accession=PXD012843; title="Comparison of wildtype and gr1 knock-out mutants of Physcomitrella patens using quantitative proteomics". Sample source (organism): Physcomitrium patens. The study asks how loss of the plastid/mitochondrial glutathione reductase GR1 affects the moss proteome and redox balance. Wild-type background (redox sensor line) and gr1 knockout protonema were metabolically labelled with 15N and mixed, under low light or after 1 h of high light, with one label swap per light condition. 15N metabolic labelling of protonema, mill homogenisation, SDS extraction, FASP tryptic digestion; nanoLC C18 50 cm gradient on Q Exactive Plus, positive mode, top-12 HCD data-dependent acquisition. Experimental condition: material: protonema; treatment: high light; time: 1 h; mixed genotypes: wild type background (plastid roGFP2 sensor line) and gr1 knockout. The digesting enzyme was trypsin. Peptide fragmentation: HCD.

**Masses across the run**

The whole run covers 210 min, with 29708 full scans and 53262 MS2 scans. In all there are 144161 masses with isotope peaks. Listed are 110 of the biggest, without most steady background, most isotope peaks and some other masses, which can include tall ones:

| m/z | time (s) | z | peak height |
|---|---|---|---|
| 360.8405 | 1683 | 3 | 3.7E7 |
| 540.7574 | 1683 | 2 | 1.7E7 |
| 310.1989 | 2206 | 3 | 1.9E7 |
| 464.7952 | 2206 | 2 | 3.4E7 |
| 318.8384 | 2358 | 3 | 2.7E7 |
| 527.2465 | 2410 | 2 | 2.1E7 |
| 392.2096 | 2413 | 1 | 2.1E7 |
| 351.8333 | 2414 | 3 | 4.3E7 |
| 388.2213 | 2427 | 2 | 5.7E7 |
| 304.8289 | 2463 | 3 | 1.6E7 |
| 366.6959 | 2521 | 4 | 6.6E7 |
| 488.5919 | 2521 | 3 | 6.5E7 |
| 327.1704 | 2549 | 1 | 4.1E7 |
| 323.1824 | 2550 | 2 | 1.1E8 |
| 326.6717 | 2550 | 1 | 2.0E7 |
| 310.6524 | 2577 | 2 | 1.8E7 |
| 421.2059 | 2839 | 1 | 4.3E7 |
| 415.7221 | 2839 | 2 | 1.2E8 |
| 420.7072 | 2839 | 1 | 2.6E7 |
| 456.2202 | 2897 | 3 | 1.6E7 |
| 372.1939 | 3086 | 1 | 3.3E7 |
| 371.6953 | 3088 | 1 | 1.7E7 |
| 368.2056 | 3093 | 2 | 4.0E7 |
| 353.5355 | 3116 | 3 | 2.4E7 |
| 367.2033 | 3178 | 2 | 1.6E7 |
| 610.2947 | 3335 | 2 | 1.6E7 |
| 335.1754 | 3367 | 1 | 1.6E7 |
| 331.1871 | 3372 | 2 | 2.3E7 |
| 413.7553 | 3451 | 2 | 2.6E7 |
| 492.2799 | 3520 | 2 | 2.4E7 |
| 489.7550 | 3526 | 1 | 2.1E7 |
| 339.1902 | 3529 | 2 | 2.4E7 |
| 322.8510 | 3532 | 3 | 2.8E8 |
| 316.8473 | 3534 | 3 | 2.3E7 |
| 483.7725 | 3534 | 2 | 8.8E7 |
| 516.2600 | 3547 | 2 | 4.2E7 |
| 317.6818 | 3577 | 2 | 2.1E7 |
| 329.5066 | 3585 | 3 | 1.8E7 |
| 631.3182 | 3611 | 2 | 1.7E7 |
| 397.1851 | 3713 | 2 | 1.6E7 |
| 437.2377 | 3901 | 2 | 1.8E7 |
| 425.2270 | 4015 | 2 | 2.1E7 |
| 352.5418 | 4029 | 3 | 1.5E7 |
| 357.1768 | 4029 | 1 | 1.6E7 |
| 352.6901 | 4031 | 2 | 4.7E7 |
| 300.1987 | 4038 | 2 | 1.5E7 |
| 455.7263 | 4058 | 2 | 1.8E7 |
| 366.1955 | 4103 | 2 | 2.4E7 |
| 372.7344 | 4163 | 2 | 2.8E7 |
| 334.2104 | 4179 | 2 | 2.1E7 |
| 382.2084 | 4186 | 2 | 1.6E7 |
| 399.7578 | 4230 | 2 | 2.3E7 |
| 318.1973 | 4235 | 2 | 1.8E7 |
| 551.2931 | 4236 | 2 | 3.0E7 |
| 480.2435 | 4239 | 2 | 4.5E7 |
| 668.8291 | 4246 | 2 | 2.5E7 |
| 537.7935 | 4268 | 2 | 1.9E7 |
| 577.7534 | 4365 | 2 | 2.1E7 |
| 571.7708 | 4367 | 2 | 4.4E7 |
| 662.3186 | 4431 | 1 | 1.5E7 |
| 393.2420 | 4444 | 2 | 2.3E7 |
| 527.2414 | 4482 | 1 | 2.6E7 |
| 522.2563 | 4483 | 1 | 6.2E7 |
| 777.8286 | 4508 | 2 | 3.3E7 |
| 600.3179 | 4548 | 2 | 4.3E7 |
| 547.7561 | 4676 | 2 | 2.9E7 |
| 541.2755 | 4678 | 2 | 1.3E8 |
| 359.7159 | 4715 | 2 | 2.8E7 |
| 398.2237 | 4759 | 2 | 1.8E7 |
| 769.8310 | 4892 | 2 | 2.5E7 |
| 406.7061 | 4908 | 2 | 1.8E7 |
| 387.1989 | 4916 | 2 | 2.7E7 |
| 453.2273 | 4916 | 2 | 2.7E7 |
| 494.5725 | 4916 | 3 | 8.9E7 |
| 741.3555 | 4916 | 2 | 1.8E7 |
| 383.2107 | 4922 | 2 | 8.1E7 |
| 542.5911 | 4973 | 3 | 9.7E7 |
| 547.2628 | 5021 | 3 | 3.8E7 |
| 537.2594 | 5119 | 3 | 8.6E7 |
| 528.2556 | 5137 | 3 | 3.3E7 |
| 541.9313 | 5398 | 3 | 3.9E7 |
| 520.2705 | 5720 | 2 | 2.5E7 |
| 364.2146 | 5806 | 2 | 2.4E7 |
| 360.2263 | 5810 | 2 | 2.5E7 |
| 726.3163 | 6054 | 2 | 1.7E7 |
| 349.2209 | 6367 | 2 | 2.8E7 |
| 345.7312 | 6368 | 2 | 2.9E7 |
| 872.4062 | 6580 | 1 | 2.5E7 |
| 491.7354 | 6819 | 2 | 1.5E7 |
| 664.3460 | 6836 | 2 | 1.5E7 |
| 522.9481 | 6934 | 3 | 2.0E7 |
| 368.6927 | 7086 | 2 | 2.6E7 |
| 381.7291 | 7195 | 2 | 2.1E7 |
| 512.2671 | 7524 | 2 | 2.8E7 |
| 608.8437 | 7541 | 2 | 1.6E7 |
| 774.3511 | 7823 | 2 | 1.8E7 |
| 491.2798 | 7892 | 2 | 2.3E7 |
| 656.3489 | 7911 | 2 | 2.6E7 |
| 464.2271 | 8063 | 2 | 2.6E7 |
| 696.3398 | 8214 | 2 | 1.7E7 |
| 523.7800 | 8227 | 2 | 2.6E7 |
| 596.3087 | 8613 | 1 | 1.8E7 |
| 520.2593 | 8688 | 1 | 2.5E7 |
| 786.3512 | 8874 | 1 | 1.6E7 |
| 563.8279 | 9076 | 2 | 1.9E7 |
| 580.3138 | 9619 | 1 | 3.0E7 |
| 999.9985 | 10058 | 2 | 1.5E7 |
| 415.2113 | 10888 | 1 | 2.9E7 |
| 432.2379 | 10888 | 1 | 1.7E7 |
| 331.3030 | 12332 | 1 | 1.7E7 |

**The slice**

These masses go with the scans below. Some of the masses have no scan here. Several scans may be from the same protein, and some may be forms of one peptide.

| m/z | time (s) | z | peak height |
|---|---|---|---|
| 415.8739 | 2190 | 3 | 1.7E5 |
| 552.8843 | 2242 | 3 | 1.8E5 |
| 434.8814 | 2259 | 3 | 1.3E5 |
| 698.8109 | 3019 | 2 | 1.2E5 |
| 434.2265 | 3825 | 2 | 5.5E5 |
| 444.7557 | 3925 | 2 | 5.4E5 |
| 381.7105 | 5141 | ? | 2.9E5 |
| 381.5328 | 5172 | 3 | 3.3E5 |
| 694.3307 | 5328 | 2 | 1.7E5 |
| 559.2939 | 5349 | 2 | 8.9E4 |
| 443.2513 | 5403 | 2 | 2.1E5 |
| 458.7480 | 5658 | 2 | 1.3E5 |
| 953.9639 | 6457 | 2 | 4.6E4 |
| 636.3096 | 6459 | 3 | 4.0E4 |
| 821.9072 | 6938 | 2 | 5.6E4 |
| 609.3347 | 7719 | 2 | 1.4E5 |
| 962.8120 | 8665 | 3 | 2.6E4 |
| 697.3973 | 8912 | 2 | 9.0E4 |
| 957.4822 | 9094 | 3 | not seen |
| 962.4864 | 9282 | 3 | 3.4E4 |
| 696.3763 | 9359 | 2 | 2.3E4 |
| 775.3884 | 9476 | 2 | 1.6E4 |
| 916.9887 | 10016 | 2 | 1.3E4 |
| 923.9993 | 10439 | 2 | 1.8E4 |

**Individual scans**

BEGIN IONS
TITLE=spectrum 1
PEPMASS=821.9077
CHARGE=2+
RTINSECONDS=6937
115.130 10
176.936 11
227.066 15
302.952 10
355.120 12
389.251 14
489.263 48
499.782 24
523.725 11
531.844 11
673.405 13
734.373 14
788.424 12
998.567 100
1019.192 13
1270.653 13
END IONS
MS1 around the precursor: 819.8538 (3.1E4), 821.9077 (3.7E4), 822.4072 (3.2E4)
Fragment matches:
- 389.251: y3
- 673.405: y6
- 788.424: y7
- 998.567: y9
- 499.782: y9++
- 1270.653: y12
- 227.066: b2-H2O
- 355.120: b4-H2O
Match: EDGASNAPLDNAVLTR - strong, 90%
Protein: non-specific serine/threonine protein kinase (CPK3, A7X9L7)

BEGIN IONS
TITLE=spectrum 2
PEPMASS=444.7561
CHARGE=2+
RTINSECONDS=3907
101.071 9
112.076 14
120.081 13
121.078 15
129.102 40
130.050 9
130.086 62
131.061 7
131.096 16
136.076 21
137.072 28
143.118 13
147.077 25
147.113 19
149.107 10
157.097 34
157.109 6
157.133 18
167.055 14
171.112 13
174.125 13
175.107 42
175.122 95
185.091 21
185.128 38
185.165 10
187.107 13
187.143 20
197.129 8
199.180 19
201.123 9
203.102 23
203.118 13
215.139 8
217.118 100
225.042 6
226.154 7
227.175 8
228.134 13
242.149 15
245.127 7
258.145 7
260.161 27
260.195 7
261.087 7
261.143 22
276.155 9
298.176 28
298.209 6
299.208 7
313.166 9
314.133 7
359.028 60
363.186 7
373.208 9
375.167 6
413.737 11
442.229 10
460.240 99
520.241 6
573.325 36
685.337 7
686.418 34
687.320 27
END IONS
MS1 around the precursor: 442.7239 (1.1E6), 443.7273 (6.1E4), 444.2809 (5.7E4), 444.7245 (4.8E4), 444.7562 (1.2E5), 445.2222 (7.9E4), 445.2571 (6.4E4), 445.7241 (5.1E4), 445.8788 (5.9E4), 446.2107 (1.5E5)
Fragment matches:
- 147.113: y1
- 276.155: y2
- 363.186: y3
- 460.240: y4
- 573.325: y5
- 203.102: b2
- 129.102: y1-H2O
- 130.086: y1-NH3
- 258.145: y2-H2O
- 442.229: y4-H2O
- 185.091: b2-H2O
- 298.176: b3-H2O
- 175.107: a2
- 314.133: int(PSE)
Match: TTILPSEK - very strong, 99%
Protein: Aminotransferase class I/classII large domain-containing protein (LOC112293257, A9TW32)

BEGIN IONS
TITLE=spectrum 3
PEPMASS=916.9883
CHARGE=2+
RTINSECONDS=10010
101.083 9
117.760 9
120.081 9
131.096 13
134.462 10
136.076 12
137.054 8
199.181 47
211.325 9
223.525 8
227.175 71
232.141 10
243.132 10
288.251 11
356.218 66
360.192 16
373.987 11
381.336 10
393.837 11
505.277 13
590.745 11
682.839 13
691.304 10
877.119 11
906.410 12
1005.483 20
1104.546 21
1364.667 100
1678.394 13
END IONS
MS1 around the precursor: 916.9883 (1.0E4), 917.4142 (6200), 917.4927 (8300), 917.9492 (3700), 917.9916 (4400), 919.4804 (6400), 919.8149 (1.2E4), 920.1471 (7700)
Fragment matches:
- 232.141: y2
- 906.410: y8
- 1005.483: y9
- 1104.546: y10
- 1364.667: y12
- 682.839: y12++
- 227.175: b2
- 356.218: b3
- 199.181: a2
- 243.132: int(LE)
- 360.192: int(PYV)
- 136.076: Y immonium
Match: ILELPYVVESDTLEGR - strong, 90%
Protein: a variant or close relative of Phosphoglycerate kinase (LOC112287899, A9TR23)

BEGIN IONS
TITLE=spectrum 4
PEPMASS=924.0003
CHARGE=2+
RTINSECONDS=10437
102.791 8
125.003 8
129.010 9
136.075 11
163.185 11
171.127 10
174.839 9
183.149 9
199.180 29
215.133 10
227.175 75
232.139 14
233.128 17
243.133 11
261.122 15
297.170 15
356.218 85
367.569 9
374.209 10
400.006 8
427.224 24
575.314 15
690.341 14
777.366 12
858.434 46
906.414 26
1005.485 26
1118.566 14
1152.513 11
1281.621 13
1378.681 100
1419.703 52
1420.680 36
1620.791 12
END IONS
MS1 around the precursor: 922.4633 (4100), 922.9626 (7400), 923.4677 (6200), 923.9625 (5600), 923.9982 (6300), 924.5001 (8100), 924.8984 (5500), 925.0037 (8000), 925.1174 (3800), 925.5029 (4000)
Fragment matches:
- 232.139: y2
- 575.314: y5
- 690.341: y6
- 777.366: y7
- 906.414: y8
- 1005.485: y9
- 1118.566: y10
- 1281.621: y11
- 1378.681: y12
- 1620.791: y14
- 227.175: b2
- 356.218: b3
- 858.434: y15-H2O++
- 199.180: a2
- 233.128: int(PY-CO)
- 243.133: int(LE)
- 261.122: int(PY)
- 374.209: int(LPY)
- 136.075: Y immonium
Match: ILELPYLVESDTLEGR - strong, 90%
Protein: Phosphoglycerate kinase (LOC112287899, A9TR23)

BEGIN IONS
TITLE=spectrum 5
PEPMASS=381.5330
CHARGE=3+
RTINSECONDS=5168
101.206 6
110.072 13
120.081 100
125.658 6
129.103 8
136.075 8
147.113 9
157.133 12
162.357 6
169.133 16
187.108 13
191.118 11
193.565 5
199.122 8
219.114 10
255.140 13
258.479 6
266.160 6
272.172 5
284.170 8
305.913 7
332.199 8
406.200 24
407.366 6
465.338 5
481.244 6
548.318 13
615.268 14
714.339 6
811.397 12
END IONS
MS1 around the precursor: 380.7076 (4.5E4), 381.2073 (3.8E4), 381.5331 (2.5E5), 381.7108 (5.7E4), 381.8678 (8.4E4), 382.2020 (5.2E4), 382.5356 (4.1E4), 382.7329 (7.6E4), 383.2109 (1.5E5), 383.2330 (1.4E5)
Fragment matches:
- 147.113: y1
- 284.170: y2
- 615.268: y5
- 714.339: y6
- 811.397: y7
- 406.200: y7++
- 219.114: b2
- 332.199: b3
- 129.103: y1-H2O
- 266.160: y2-H2O
- 191.118: a2
- 110.072: H immonium
- 120.081: F immonium
Match: FALPVDSEHK - very strong, 99%
Protein: Nitrate transporter (NRT2;3, Q76C04)

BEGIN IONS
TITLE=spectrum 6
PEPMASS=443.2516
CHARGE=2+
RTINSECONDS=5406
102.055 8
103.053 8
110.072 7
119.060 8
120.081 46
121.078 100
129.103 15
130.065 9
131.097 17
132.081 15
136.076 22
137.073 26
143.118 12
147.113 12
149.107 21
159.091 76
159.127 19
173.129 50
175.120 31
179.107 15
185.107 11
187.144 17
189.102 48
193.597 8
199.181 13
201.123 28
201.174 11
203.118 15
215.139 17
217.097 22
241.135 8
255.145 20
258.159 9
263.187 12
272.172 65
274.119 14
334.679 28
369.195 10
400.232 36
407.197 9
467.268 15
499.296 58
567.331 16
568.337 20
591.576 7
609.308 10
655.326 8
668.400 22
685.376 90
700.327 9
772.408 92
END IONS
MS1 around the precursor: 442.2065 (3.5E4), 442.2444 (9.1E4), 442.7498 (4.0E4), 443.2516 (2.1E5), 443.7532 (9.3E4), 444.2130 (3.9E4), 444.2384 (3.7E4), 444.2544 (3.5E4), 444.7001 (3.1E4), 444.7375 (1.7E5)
Fragment matches:
- 175.120: y1
- 272.172: y2
- 400.232: y3
- 499.296: y4
- 685.376: y5
- 772.408: y6
- 201.123: b2
- 255.145: y2-NH3
- 334.679: y5-NH3++
- 369.195: b3-H2O
- 173.129: a2
- 274.119: int(SW)
- 159.091: W immonium
Match: ISWVQPR - very strong, 99%
Protein: a variant or close relative of PCI domain-containing protein (LOC112292913, A9SCR8)

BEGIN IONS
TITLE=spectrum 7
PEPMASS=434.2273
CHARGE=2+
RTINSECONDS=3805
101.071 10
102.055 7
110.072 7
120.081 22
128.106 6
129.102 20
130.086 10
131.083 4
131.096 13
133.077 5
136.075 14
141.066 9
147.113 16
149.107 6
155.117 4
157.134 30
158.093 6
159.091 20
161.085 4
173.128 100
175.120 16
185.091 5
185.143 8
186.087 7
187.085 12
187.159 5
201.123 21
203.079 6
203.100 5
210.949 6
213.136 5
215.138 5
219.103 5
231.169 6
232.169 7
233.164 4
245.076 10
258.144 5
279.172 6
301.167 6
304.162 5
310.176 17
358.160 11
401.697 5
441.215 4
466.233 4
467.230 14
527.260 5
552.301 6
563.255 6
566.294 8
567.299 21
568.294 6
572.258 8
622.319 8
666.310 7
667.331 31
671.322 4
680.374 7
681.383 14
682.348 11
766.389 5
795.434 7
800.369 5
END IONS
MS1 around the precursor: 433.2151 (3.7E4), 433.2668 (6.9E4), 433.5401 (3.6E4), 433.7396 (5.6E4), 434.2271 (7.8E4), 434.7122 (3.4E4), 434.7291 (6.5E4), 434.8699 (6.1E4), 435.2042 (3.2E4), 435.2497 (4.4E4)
Fragment matches:
- 147.113: y1
- 310.176: y2
- 552.301: y4
- 667.331: y5
- 766.389: y6
- 201.123: b2
- 129.102: y1-H2O
- 130.086: y1-NH3
- 173.128: a2
- 358.160: int(DEL)
- 102.055: E immonium
- 136.075: Y immonium
Match: TVDELYK - very strong, 99%
Protein: Aminotransferase class I/classII large domain-containing protein (LOC112293257, A9TW32)

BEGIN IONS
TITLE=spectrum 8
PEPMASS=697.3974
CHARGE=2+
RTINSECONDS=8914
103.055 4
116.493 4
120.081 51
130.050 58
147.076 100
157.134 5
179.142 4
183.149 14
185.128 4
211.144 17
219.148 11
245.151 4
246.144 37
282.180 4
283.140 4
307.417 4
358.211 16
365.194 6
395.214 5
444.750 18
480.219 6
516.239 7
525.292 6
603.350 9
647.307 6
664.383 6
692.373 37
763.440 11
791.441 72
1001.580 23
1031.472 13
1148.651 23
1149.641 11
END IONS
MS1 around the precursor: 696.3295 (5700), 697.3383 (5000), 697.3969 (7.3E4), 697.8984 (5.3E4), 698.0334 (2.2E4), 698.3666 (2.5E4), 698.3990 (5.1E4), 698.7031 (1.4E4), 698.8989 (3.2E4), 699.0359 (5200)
Fragment matches:
- 147.076: y1
- 246.144: y2
- 603.350: y5
- 692.373: b7
- 791.441: b8
- 444.750: b9++
- 1001.580: b10
- 1148.651: b11
- 130.050: y1-NH3
- 183.149: int(PI-CO)
- 211.144: int(PI)
- 358.211: int(PIF)
- 365.194: int(HGAV)
- 120.081: F immonium
Match: VVIDHGAVPIFVQ - very strong, 99%
Protein: Importin subunit alpha (LOC112283446, A9THB2)

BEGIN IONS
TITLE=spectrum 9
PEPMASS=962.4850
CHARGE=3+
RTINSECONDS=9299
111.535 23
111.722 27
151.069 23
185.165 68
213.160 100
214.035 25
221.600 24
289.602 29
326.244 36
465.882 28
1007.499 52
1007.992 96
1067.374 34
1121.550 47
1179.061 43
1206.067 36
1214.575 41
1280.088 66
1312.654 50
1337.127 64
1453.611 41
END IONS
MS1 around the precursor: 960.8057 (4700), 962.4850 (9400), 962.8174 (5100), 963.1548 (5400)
Fragment matches:
- 1007.499: y16++
- 1121.550: y18++
- 1179.061: y19++
- 1214.575: y20++
- 1280.088: y21++
- 213.160: b2
- 326.244: b3
- 1206.067: y20-NH3++
- 185.165: a2
Match: IVLMADEVYQQNVYQDERPFISAR at M+1 - strong, 90%
Protein: Aminotransferase class I/classII large domain-containing protein (LOC112293257, A9TW32)

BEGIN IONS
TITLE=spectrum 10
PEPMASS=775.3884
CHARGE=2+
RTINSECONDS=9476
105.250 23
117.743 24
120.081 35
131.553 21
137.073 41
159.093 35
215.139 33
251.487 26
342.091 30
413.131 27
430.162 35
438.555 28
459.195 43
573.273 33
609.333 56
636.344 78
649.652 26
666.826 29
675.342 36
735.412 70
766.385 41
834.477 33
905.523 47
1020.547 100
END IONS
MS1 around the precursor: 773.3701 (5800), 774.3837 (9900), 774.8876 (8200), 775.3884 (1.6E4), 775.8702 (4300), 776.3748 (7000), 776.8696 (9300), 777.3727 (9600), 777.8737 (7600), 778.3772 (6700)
Fragment matches:
- 636.344: y5
- 735.412: y6
- 834.477: y7
- 905.523: y8
- 1020.547: y9
- 430.162: b4
- 342.091: b3-NH3
- 413.131: b4-NH3
- 766.385: parent-NH3++
Match: QDDAVDAVVGYLQR at M+1 - strong, 90%
Protein: Phosphoglycerate kinase (LOC112287899, A9TR23)

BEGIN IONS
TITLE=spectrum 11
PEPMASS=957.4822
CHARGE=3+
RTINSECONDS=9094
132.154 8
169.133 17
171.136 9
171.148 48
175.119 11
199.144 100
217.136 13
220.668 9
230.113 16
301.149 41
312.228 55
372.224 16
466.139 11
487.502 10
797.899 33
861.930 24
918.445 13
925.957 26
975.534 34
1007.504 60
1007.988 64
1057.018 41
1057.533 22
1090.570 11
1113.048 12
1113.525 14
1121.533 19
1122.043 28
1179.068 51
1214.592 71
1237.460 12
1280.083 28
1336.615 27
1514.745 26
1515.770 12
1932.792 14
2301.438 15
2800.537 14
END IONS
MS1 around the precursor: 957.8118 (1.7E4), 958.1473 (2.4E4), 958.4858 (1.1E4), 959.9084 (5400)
Fragment matches:
- 175.119: y1
- 975.534: y8
- 1090.570: y9
- 797.899: y13++
- 861.930: y14++
- 925.957: y15++
- 1007.504: y16++
- 1057.018: y17++
- 1121.533: y18++
- 1179.068: y19++
- 1214.592: y20++
- 1280.083: y21++
- 199.144: b2
- 312.228: b3
- 1113.048: y18-NH3++
- 171.148: a2
- 1122.043: y18++ isotope
Match: VVLMADEVYQQNVYQDERPFISAR - very strong, 99%
Protein: a variant or close relative of Aminotransferase class I/classII large domain-containing protein (LOC112293257, A9TW32)

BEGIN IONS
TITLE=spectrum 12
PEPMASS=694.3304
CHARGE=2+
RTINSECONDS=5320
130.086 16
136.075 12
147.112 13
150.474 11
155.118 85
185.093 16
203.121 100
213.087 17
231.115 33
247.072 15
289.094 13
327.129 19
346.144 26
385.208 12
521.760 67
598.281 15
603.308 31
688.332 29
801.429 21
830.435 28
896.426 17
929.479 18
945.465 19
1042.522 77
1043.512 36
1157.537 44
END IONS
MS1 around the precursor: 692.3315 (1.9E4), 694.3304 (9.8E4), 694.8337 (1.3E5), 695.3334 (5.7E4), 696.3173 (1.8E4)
Fragment matches:
- 147.112: y1
- 603.308: y5
- 830.435: y7
- 945.465: y8
- 1042.522: y9
- 521.760: y9++
- 1157.537: y10
- 231.115: b2
- 346.144: b3
- 130.086: y1-NH3
- 203.121: a2
- 185.093: int(DP-CO)
- 213.087: int(DP)
- 247.072: int(MD)
- 327.129: int(PDN)
Match: VMDPDNLNENVK - very strong, 99%
Protein: a variant or close relative of Aminotransferase class I/classII large domain-containing protein (LOC112293257, A9TW32)

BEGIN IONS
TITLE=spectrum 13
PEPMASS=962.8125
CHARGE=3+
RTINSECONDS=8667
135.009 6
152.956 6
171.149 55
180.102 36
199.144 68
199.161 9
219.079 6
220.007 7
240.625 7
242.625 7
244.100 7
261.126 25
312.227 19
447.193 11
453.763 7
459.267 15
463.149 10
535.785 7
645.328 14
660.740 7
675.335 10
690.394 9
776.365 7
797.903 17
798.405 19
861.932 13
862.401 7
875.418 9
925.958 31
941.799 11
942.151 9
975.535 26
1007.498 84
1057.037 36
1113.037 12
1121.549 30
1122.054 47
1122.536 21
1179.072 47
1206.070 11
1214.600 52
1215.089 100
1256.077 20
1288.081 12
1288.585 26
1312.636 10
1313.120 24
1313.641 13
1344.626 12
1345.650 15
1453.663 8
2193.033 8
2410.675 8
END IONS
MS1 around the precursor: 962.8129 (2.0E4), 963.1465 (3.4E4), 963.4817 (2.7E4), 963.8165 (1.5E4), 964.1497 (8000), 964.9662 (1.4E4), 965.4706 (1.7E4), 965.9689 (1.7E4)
Against scan 11, this peptide measures about 15.99 Da heavier. Recurring here: scan 11's y13++, y14++, y15++, y16++, y17++, y18++, y19++ and y20++. Moved by the same mass, divided by the ion's charge: that scan's y21++ to 1288.081.
Fragment matches:
- 690.394: y6
- 975.535: y8
- 797.903: y13++
- 861.932: y14++
- 925.958: y15++
- 1007.498: y16++
- 1057.037: y17++
- 1121.549: y18++
- 1179.072: y19++
- 1214.600: y20++
- 1288.081: y21++
- 1344.626: y22++
- 199.144: b2
- 312.227: b3
- 459.267: b4
- 645.328: b6
- 1113.037: y18-NH3++
- 1206.070: y20-NH3++
- 1312.636: b22-NH3++
- 171.149: a2
- 219.079: int(M[Oxidation]A)
- 261.126: int(LM[Oxidation])
- 447.193: int(LM[Oxidation]AD)
- 463.149: int(M[Oxidation]ADE)
- 798.405: y13++ isotope
- 1122.054: y18++ isotope
- 1288.585: y21++ isotope
Match: VVLM[Oxidation]ADEVYQQNVYQDERPFISAR - very strong, 99%
Protein: a variant or close relative of Aminotransferase class I/classII large domain-containing protein (LOC112293257, A9TW32)

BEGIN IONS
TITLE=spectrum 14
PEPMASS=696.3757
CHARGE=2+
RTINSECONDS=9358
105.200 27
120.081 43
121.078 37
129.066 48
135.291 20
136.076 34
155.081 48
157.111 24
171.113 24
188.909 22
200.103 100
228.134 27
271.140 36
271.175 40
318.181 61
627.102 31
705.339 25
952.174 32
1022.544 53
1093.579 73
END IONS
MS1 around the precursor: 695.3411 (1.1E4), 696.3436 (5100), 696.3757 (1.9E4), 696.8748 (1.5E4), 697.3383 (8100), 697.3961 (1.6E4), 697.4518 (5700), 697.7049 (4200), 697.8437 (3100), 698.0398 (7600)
Fragment matches:
- 1022.544: y8
- 1093.579: y9
- 129.066: b2
- 200.103: b3
- 136.076: Y immonium
Match: GAAVAYLEEVIEK - strong, 85% / another sequence or form - very weak, 15%
Protein: PCI domain-containing protein (LOC112292913, A9SCR8)

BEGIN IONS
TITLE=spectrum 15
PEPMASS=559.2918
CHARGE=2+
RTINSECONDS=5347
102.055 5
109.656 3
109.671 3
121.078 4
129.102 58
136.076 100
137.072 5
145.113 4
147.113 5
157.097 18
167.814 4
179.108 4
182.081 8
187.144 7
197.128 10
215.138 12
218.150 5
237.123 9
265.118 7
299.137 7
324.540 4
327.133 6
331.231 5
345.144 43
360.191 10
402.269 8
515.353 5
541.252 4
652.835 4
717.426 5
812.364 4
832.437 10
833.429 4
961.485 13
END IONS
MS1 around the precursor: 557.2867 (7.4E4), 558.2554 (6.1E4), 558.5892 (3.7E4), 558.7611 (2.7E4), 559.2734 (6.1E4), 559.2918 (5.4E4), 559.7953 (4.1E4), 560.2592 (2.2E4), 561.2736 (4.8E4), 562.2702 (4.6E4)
Fragment matches:
- 147.113: y1
- 218.150: y2
- 331.231: y3
- 402.269: y4
- 515.353: y5
- 832.437: y8
- 961.485: y9
- 157.097: b2
- 129.102: a2
- 102.055: E immonium
Match: GVEDSDIALAK - very strong, 99%
Protein: Phosphoglycerate kinase (LOC112287899, A9TR23)

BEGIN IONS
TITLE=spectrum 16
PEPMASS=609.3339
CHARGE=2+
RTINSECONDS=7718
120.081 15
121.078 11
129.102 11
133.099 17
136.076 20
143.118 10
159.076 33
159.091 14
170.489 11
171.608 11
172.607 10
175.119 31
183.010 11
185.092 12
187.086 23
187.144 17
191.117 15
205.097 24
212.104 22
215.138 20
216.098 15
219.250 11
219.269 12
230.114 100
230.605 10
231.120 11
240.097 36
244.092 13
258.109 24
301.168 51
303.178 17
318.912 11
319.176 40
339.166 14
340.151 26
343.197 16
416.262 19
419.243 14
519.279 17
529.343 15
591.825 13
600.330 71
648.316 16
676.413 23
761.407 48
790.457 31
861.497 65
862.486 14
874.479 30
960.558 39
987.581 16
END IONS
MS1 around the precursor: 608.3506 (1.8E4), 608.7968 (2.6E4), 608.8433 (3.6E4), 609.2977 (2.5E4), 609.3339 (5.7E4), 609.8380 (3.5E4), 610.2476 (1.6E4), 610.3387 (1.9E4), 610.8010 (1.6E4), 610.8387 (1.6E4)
Fragment matches:
- 175.119: y1
- 303.178: y2
- 416.262: y3
- 529.343: y4
- 676.413: y5
- 790.457: y6
- 861.497: y7
- 960.558: y8
- 258.109: b2
- 240.097: b2-H2O
- 339.166: b3-H2O
- 340.151: b3-NH3
- 230.114: a2
- 600.330: parent-H2O++
- 120.081: F immonium
Match: QEVANFILQR - very strong, 99%
Protein: Aminotransferase class I/classII large domain-containing protein (LOC112293257, A9TW32)

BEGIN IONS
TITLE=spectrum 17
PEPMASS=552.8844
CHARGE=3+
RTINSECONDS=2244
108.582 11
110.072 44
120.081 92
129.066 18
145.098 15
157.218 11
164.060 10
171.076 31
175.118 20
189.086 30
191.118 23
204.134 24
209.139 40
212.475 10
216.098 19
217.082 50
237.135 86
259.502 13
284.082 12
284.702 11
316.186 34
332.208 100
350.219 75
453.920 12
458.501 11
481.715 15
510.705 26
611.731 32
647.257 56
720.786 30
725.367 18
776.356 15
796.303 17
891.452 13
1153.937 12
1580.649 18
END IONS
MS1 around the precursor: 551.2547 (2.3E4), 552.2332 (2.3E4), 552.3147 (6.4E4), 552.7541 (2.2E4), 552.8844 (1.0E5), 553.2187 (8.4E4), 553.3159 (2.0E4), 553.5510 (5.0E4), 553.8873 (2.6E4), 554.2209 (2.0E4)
Fragment matches:
- 204.134: y2
- 796.303: y7
- 510.705: y9++
- 611.731: y11++
- 647.257: y12++
- 720.786: y13++
- 217.082: b2
- 189.086: a2
- 110.072: H immonium
- 120.081: F immonium
Match: TDFASDSHNC[Carbamidomethyl]GTC[Carbamidomethyl]GK - strong, 90%
Protein: Uncharacterized protein (LOC112283023, A0A2K1KIU1)

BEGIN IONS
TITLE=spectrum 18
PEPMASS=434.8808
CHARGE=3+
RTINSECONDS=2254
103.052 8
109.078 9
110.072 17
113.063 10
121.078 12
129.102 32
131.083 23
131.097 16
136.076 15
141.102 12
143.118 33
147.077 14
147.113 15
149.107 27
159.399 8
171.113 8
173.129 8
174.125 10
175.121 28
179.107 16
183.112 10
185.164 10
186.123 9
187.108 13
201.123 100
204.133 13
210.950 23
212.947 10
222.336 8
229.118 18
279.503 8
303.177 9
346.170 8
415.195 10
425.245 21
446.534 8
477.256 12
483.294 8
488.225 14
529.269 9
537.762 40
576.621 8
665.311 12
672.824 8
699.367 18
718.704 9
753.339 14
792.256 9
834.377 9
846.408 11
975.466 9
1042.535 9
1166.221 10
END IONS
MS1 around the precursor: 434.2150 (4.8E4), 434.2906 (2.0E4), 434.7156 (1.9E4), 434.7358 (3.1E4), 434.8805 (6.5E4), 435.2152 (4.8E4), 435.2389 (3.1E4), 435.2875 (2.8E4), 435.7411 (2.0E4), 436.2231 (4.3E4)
Fragment matches:
- 147.113: y1
- 204.133: y2
- 846.408: y7
- 488.225: y8++
- 537.762: y9++
- 229.118: b2
- 129.102: y1-H2O
- 186.123: y2-H2O
- 187.108: y2-NH3
- 415.195: y7-NH3++
- 201.123: a2
Match: DLVEQDRNEGK - very strong, 99%
Protein: a variant or close relative of Phosphoglycerate kinase (LOC112287899, A9TR23)

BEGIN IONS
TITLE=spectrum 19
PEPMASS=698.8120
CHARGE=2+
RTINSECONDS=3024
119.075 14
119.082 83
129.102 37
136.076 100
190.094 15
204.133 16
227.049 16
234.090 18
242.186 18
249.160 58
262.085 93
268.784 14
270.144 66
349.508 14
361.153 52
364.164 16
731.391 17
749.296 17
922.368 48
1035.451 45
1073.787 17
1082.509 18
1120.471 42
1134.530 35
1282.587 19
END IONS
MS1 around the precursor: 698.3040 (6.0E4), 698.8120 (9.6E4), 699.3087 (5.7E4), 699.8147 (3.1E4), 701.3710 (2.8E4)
Fragment matches:
- 204.133: y2
- 364.164: y3
- 922.368: y8
- 1035.451: y9
- 262.085: b2
- 361.153: b3
- 129.102: y1-H2O
- 234.090: a2
Match: TC[Carbamidomethyl]VLNDNTNC[Carbamidomethyl]GK at M+1 - strong, 90%
Protein: Uncharacterized protein (LOC112283023, A0A2K1KIU1)

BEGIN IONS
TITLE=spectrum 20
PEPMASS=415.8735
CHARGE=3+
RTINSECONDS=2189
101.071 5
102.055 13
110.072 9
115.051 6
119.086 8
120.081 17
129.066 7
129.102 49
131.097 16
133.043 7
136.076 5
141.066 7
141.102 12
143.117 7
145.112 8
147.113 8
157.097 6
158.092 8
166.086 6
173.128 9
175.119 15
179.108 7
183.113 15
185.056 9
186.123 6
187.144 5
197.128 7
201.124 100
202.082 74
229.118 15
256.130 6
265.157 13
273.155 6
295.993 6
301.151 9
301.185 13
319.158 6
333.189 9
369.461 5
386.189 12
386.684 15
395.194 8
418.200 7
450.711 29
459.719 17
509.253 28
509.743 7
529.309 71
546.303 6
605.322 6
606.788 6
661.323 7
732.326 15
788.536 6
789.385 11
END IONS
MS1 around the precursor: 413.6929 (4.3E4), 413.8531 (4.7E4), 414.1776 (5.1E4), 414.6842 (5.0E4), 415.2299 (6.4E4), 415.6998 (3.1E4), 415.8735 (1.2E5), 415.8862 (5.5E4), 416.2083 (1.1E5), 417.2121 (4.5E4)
Fragment matches:
- 175.119: y1
- 418.200: y3
- 546.303: y4
- 661.323: y5
- 789.385: y6
- 395.194: y6++
- 459.719: y7++
- 509.253: y8++
- 229.118: b2
- 158.092: y1-NH3
- 386.189: y6-H2O++
- 386.684: y6-NH3++
- 450.711: y7-H2O++
- 201.124: a2
- 101.071: Q immonium
- 102.055: E immonium
Match: DLVEQDKNER - very strong, 99%
Protein: Phosphoglycerate kinase (LOC112287899, A9TR23)

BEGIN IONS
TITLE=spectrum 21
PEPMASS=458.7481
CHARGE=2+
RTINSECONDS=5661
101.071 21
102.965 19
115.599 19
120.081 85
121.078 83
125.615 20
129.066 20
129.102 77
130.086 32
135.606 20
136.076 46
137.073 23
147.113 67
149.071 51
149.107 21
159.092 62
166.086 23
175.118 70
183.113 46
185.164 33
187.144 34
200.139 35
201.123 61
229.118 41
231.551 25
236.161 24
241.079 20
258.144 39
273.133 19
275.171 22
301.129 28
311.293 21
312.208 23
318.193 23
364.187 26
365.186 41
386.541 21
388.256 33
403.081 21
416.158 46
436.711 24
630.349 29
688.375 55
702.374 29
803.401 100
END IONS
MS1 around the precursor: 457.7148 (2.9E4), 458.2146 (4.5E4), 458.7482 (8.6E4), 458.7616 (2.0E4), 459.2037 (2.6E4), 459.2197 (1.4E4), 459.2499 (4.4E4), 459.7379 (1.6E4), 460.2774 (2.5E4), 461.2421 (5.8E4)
Fragment matches:
- 147.113: y1
- 275.171: y2
- 388.256: y3
- 688.375: y5
- 803.401: y6
- 229.118: b2
- 129.102: y1-H2O
- 130.086: y1-NH3
- 258.144: y2-NH3
- 201.123: a2
- 416.158: int(DNW)
- 101.071: Q immonium
- 159.092: W immonium
Match: LDNWLQK - very strong, 98%
Protein: PCI domain-containing protein (LOC112292913, A9SCR8)

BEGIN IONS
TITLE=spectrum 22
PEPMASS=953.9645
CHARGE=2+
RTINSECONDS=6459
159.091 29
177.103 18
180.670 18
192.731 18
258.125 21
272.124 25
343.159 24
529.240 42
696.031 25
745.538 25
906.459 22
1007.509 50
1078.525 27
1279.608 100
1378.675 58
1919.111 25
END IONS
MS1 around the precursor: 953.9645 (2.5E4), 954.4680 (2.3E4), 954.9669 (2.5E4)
Fragment matches:
- 906.459: y9
- 1007.509: y10
- 1078.525: y11
- 1279.608: y13
- 1378.675: y14
- 272.124: b3
- 529.240: b5
- 258.125: int(AW)
- 159.091: W immonium
Match: EAAWAVSNATSGGTSEQIK - strong, 90%
Protein: a variant or close relative of Importin subunit alpha (LOC112283446, A9THB2)

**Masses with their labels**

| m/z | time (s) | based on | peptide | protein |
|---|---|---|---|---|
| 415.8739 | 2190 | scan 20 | DLVEQDKNER | Phosphoglycerate kinase (A9TR23) |
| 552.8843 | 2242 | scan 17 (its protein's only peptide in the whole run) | TDFASDSHNC[Carbamidomethyl]GTC[Carbamidomethyl]GK | Uncharacterized protein (A0A2K1KIU1) (rests on one peptide) |
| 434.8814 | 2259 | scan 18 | DLVEQDRNEGK | a variant or close relative of Phosphoglycerate kinase (A9TR23) |
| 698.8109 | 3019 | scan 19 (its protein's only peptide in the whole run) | TC[Carbamidomethyl]VLNDNTNC[Carbamidomethyl]GK at M+1 | Uncharacterized protein (A0A2K1KIU1) (rests on one peptide) |
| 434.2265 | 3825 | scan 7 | TVDELYK | Aminotransferase class I/classII large domain-containing protein (A9TW32) |
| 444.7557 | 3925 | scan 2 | TTILPSEK | Aminotransferase class I/classII large domain-containing protein (A9TW32) |
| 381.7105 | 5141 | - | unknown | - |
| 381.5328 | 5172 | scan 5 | FALPVDSEHK | NRT2;3 |
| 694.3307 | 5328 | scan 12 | VMDPDNLNENVK | a variant or close relative of Aminotransferase class I/classII large domain-containing protein (A9TW32) |
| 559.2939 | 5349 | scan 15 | GVEDSDIALAK | Phosphoglycerate kinase (A9TR23) |
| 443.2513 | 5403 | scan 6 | ISWVQPR | a variant or close relative of PCI domain-containing protein (A9SCR8) |
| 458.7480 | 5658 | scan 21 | LDNWLQK | PCI domain-containing protein (A9SCR8) |
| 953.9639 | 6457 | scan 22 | EAAWAVSNATSGGTSEQIK | a variant or close relative of Importin subunit alpha (A9THB2) |
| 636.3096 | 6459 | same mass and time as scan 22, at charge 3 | EAAWAVSNATSGGTSEQIK | a variant or close relative of Importin subunit alpha (A9THB2) |
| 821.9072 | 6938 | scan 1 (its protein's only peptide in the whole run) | EDGASNAPLDNAVLTR | CPK3 (rests on one peptide) |
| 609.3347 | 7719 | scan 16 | QEVANFILQR | Aminotransferase class I/classII large domain-containing protein (A9TW32) |
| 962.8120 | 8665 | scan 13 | VVLM[Oxidation]ADEVYQQNVYQDERPFISAR | a variant or close relative of Aminotransferase class I/classII large domain-containing protein (A9TW32) |
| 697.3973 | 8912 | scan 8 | VVIDHGAVPIFVQ | Importin subunit alpha (A9THB2) |
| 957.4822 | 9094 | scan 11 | VVLMADEVYQQNVYQDERPFISAR | a variant or close relative of Aminotransferase class I/classII large domain-containing protein (A9TW32) |
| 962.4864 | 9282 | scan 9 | IVLMADEVYQQNVYQDERPFISAR at M+1 | Aminotransferase class I/classII large domain-containing protein (A9TW32) |
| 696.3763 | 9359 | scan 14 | GAAVAYLEEVIEK | PCI domain-containing protein (A9SCR8) |
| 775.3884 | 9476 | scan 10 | QDDAVDAVVGYLQR at M+1 | Phosphoglycerate kinase (A9TR23) |
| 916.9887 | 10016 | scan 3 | ILELPYVVESDTLEGR | a variant or close relative of Phosphoglycerate kinase (A9TR23) |
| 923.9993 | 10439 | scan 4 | ILELPYLVESDTLEGR | Phosphoglycerate kinase (A9TR23) |

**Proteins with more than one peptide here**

- Scans 2, 7, 9, 11, 12, 13 and 16: 6 peptides of Aminotransferase class I/classII large domain-containing protein (LOC112293257, A9TW32) or of its close relatives.
- Scans 3, 4, 10, 15, 18 and 20: 6 peptides of Phosphoglycerate kinase (LOC112287899, A9TR23) or of its close relatives.
- Scans 6, 14 and 21: 3 peptides of PCI domain-containing protein (LOC112292913, A9SCR8) or of its close relatives.
- Scans 8 and 22: 2 peptides of Importin subunit alpha (LOC112283446, A9THB2) or of its close relatives.
- Scans 17 and 19: 2 peptides of Uncharacterized protein (LOC112283023, A0A2K1KIU1). These scans cover residues 306-317 and 338-352 of its 436 residues.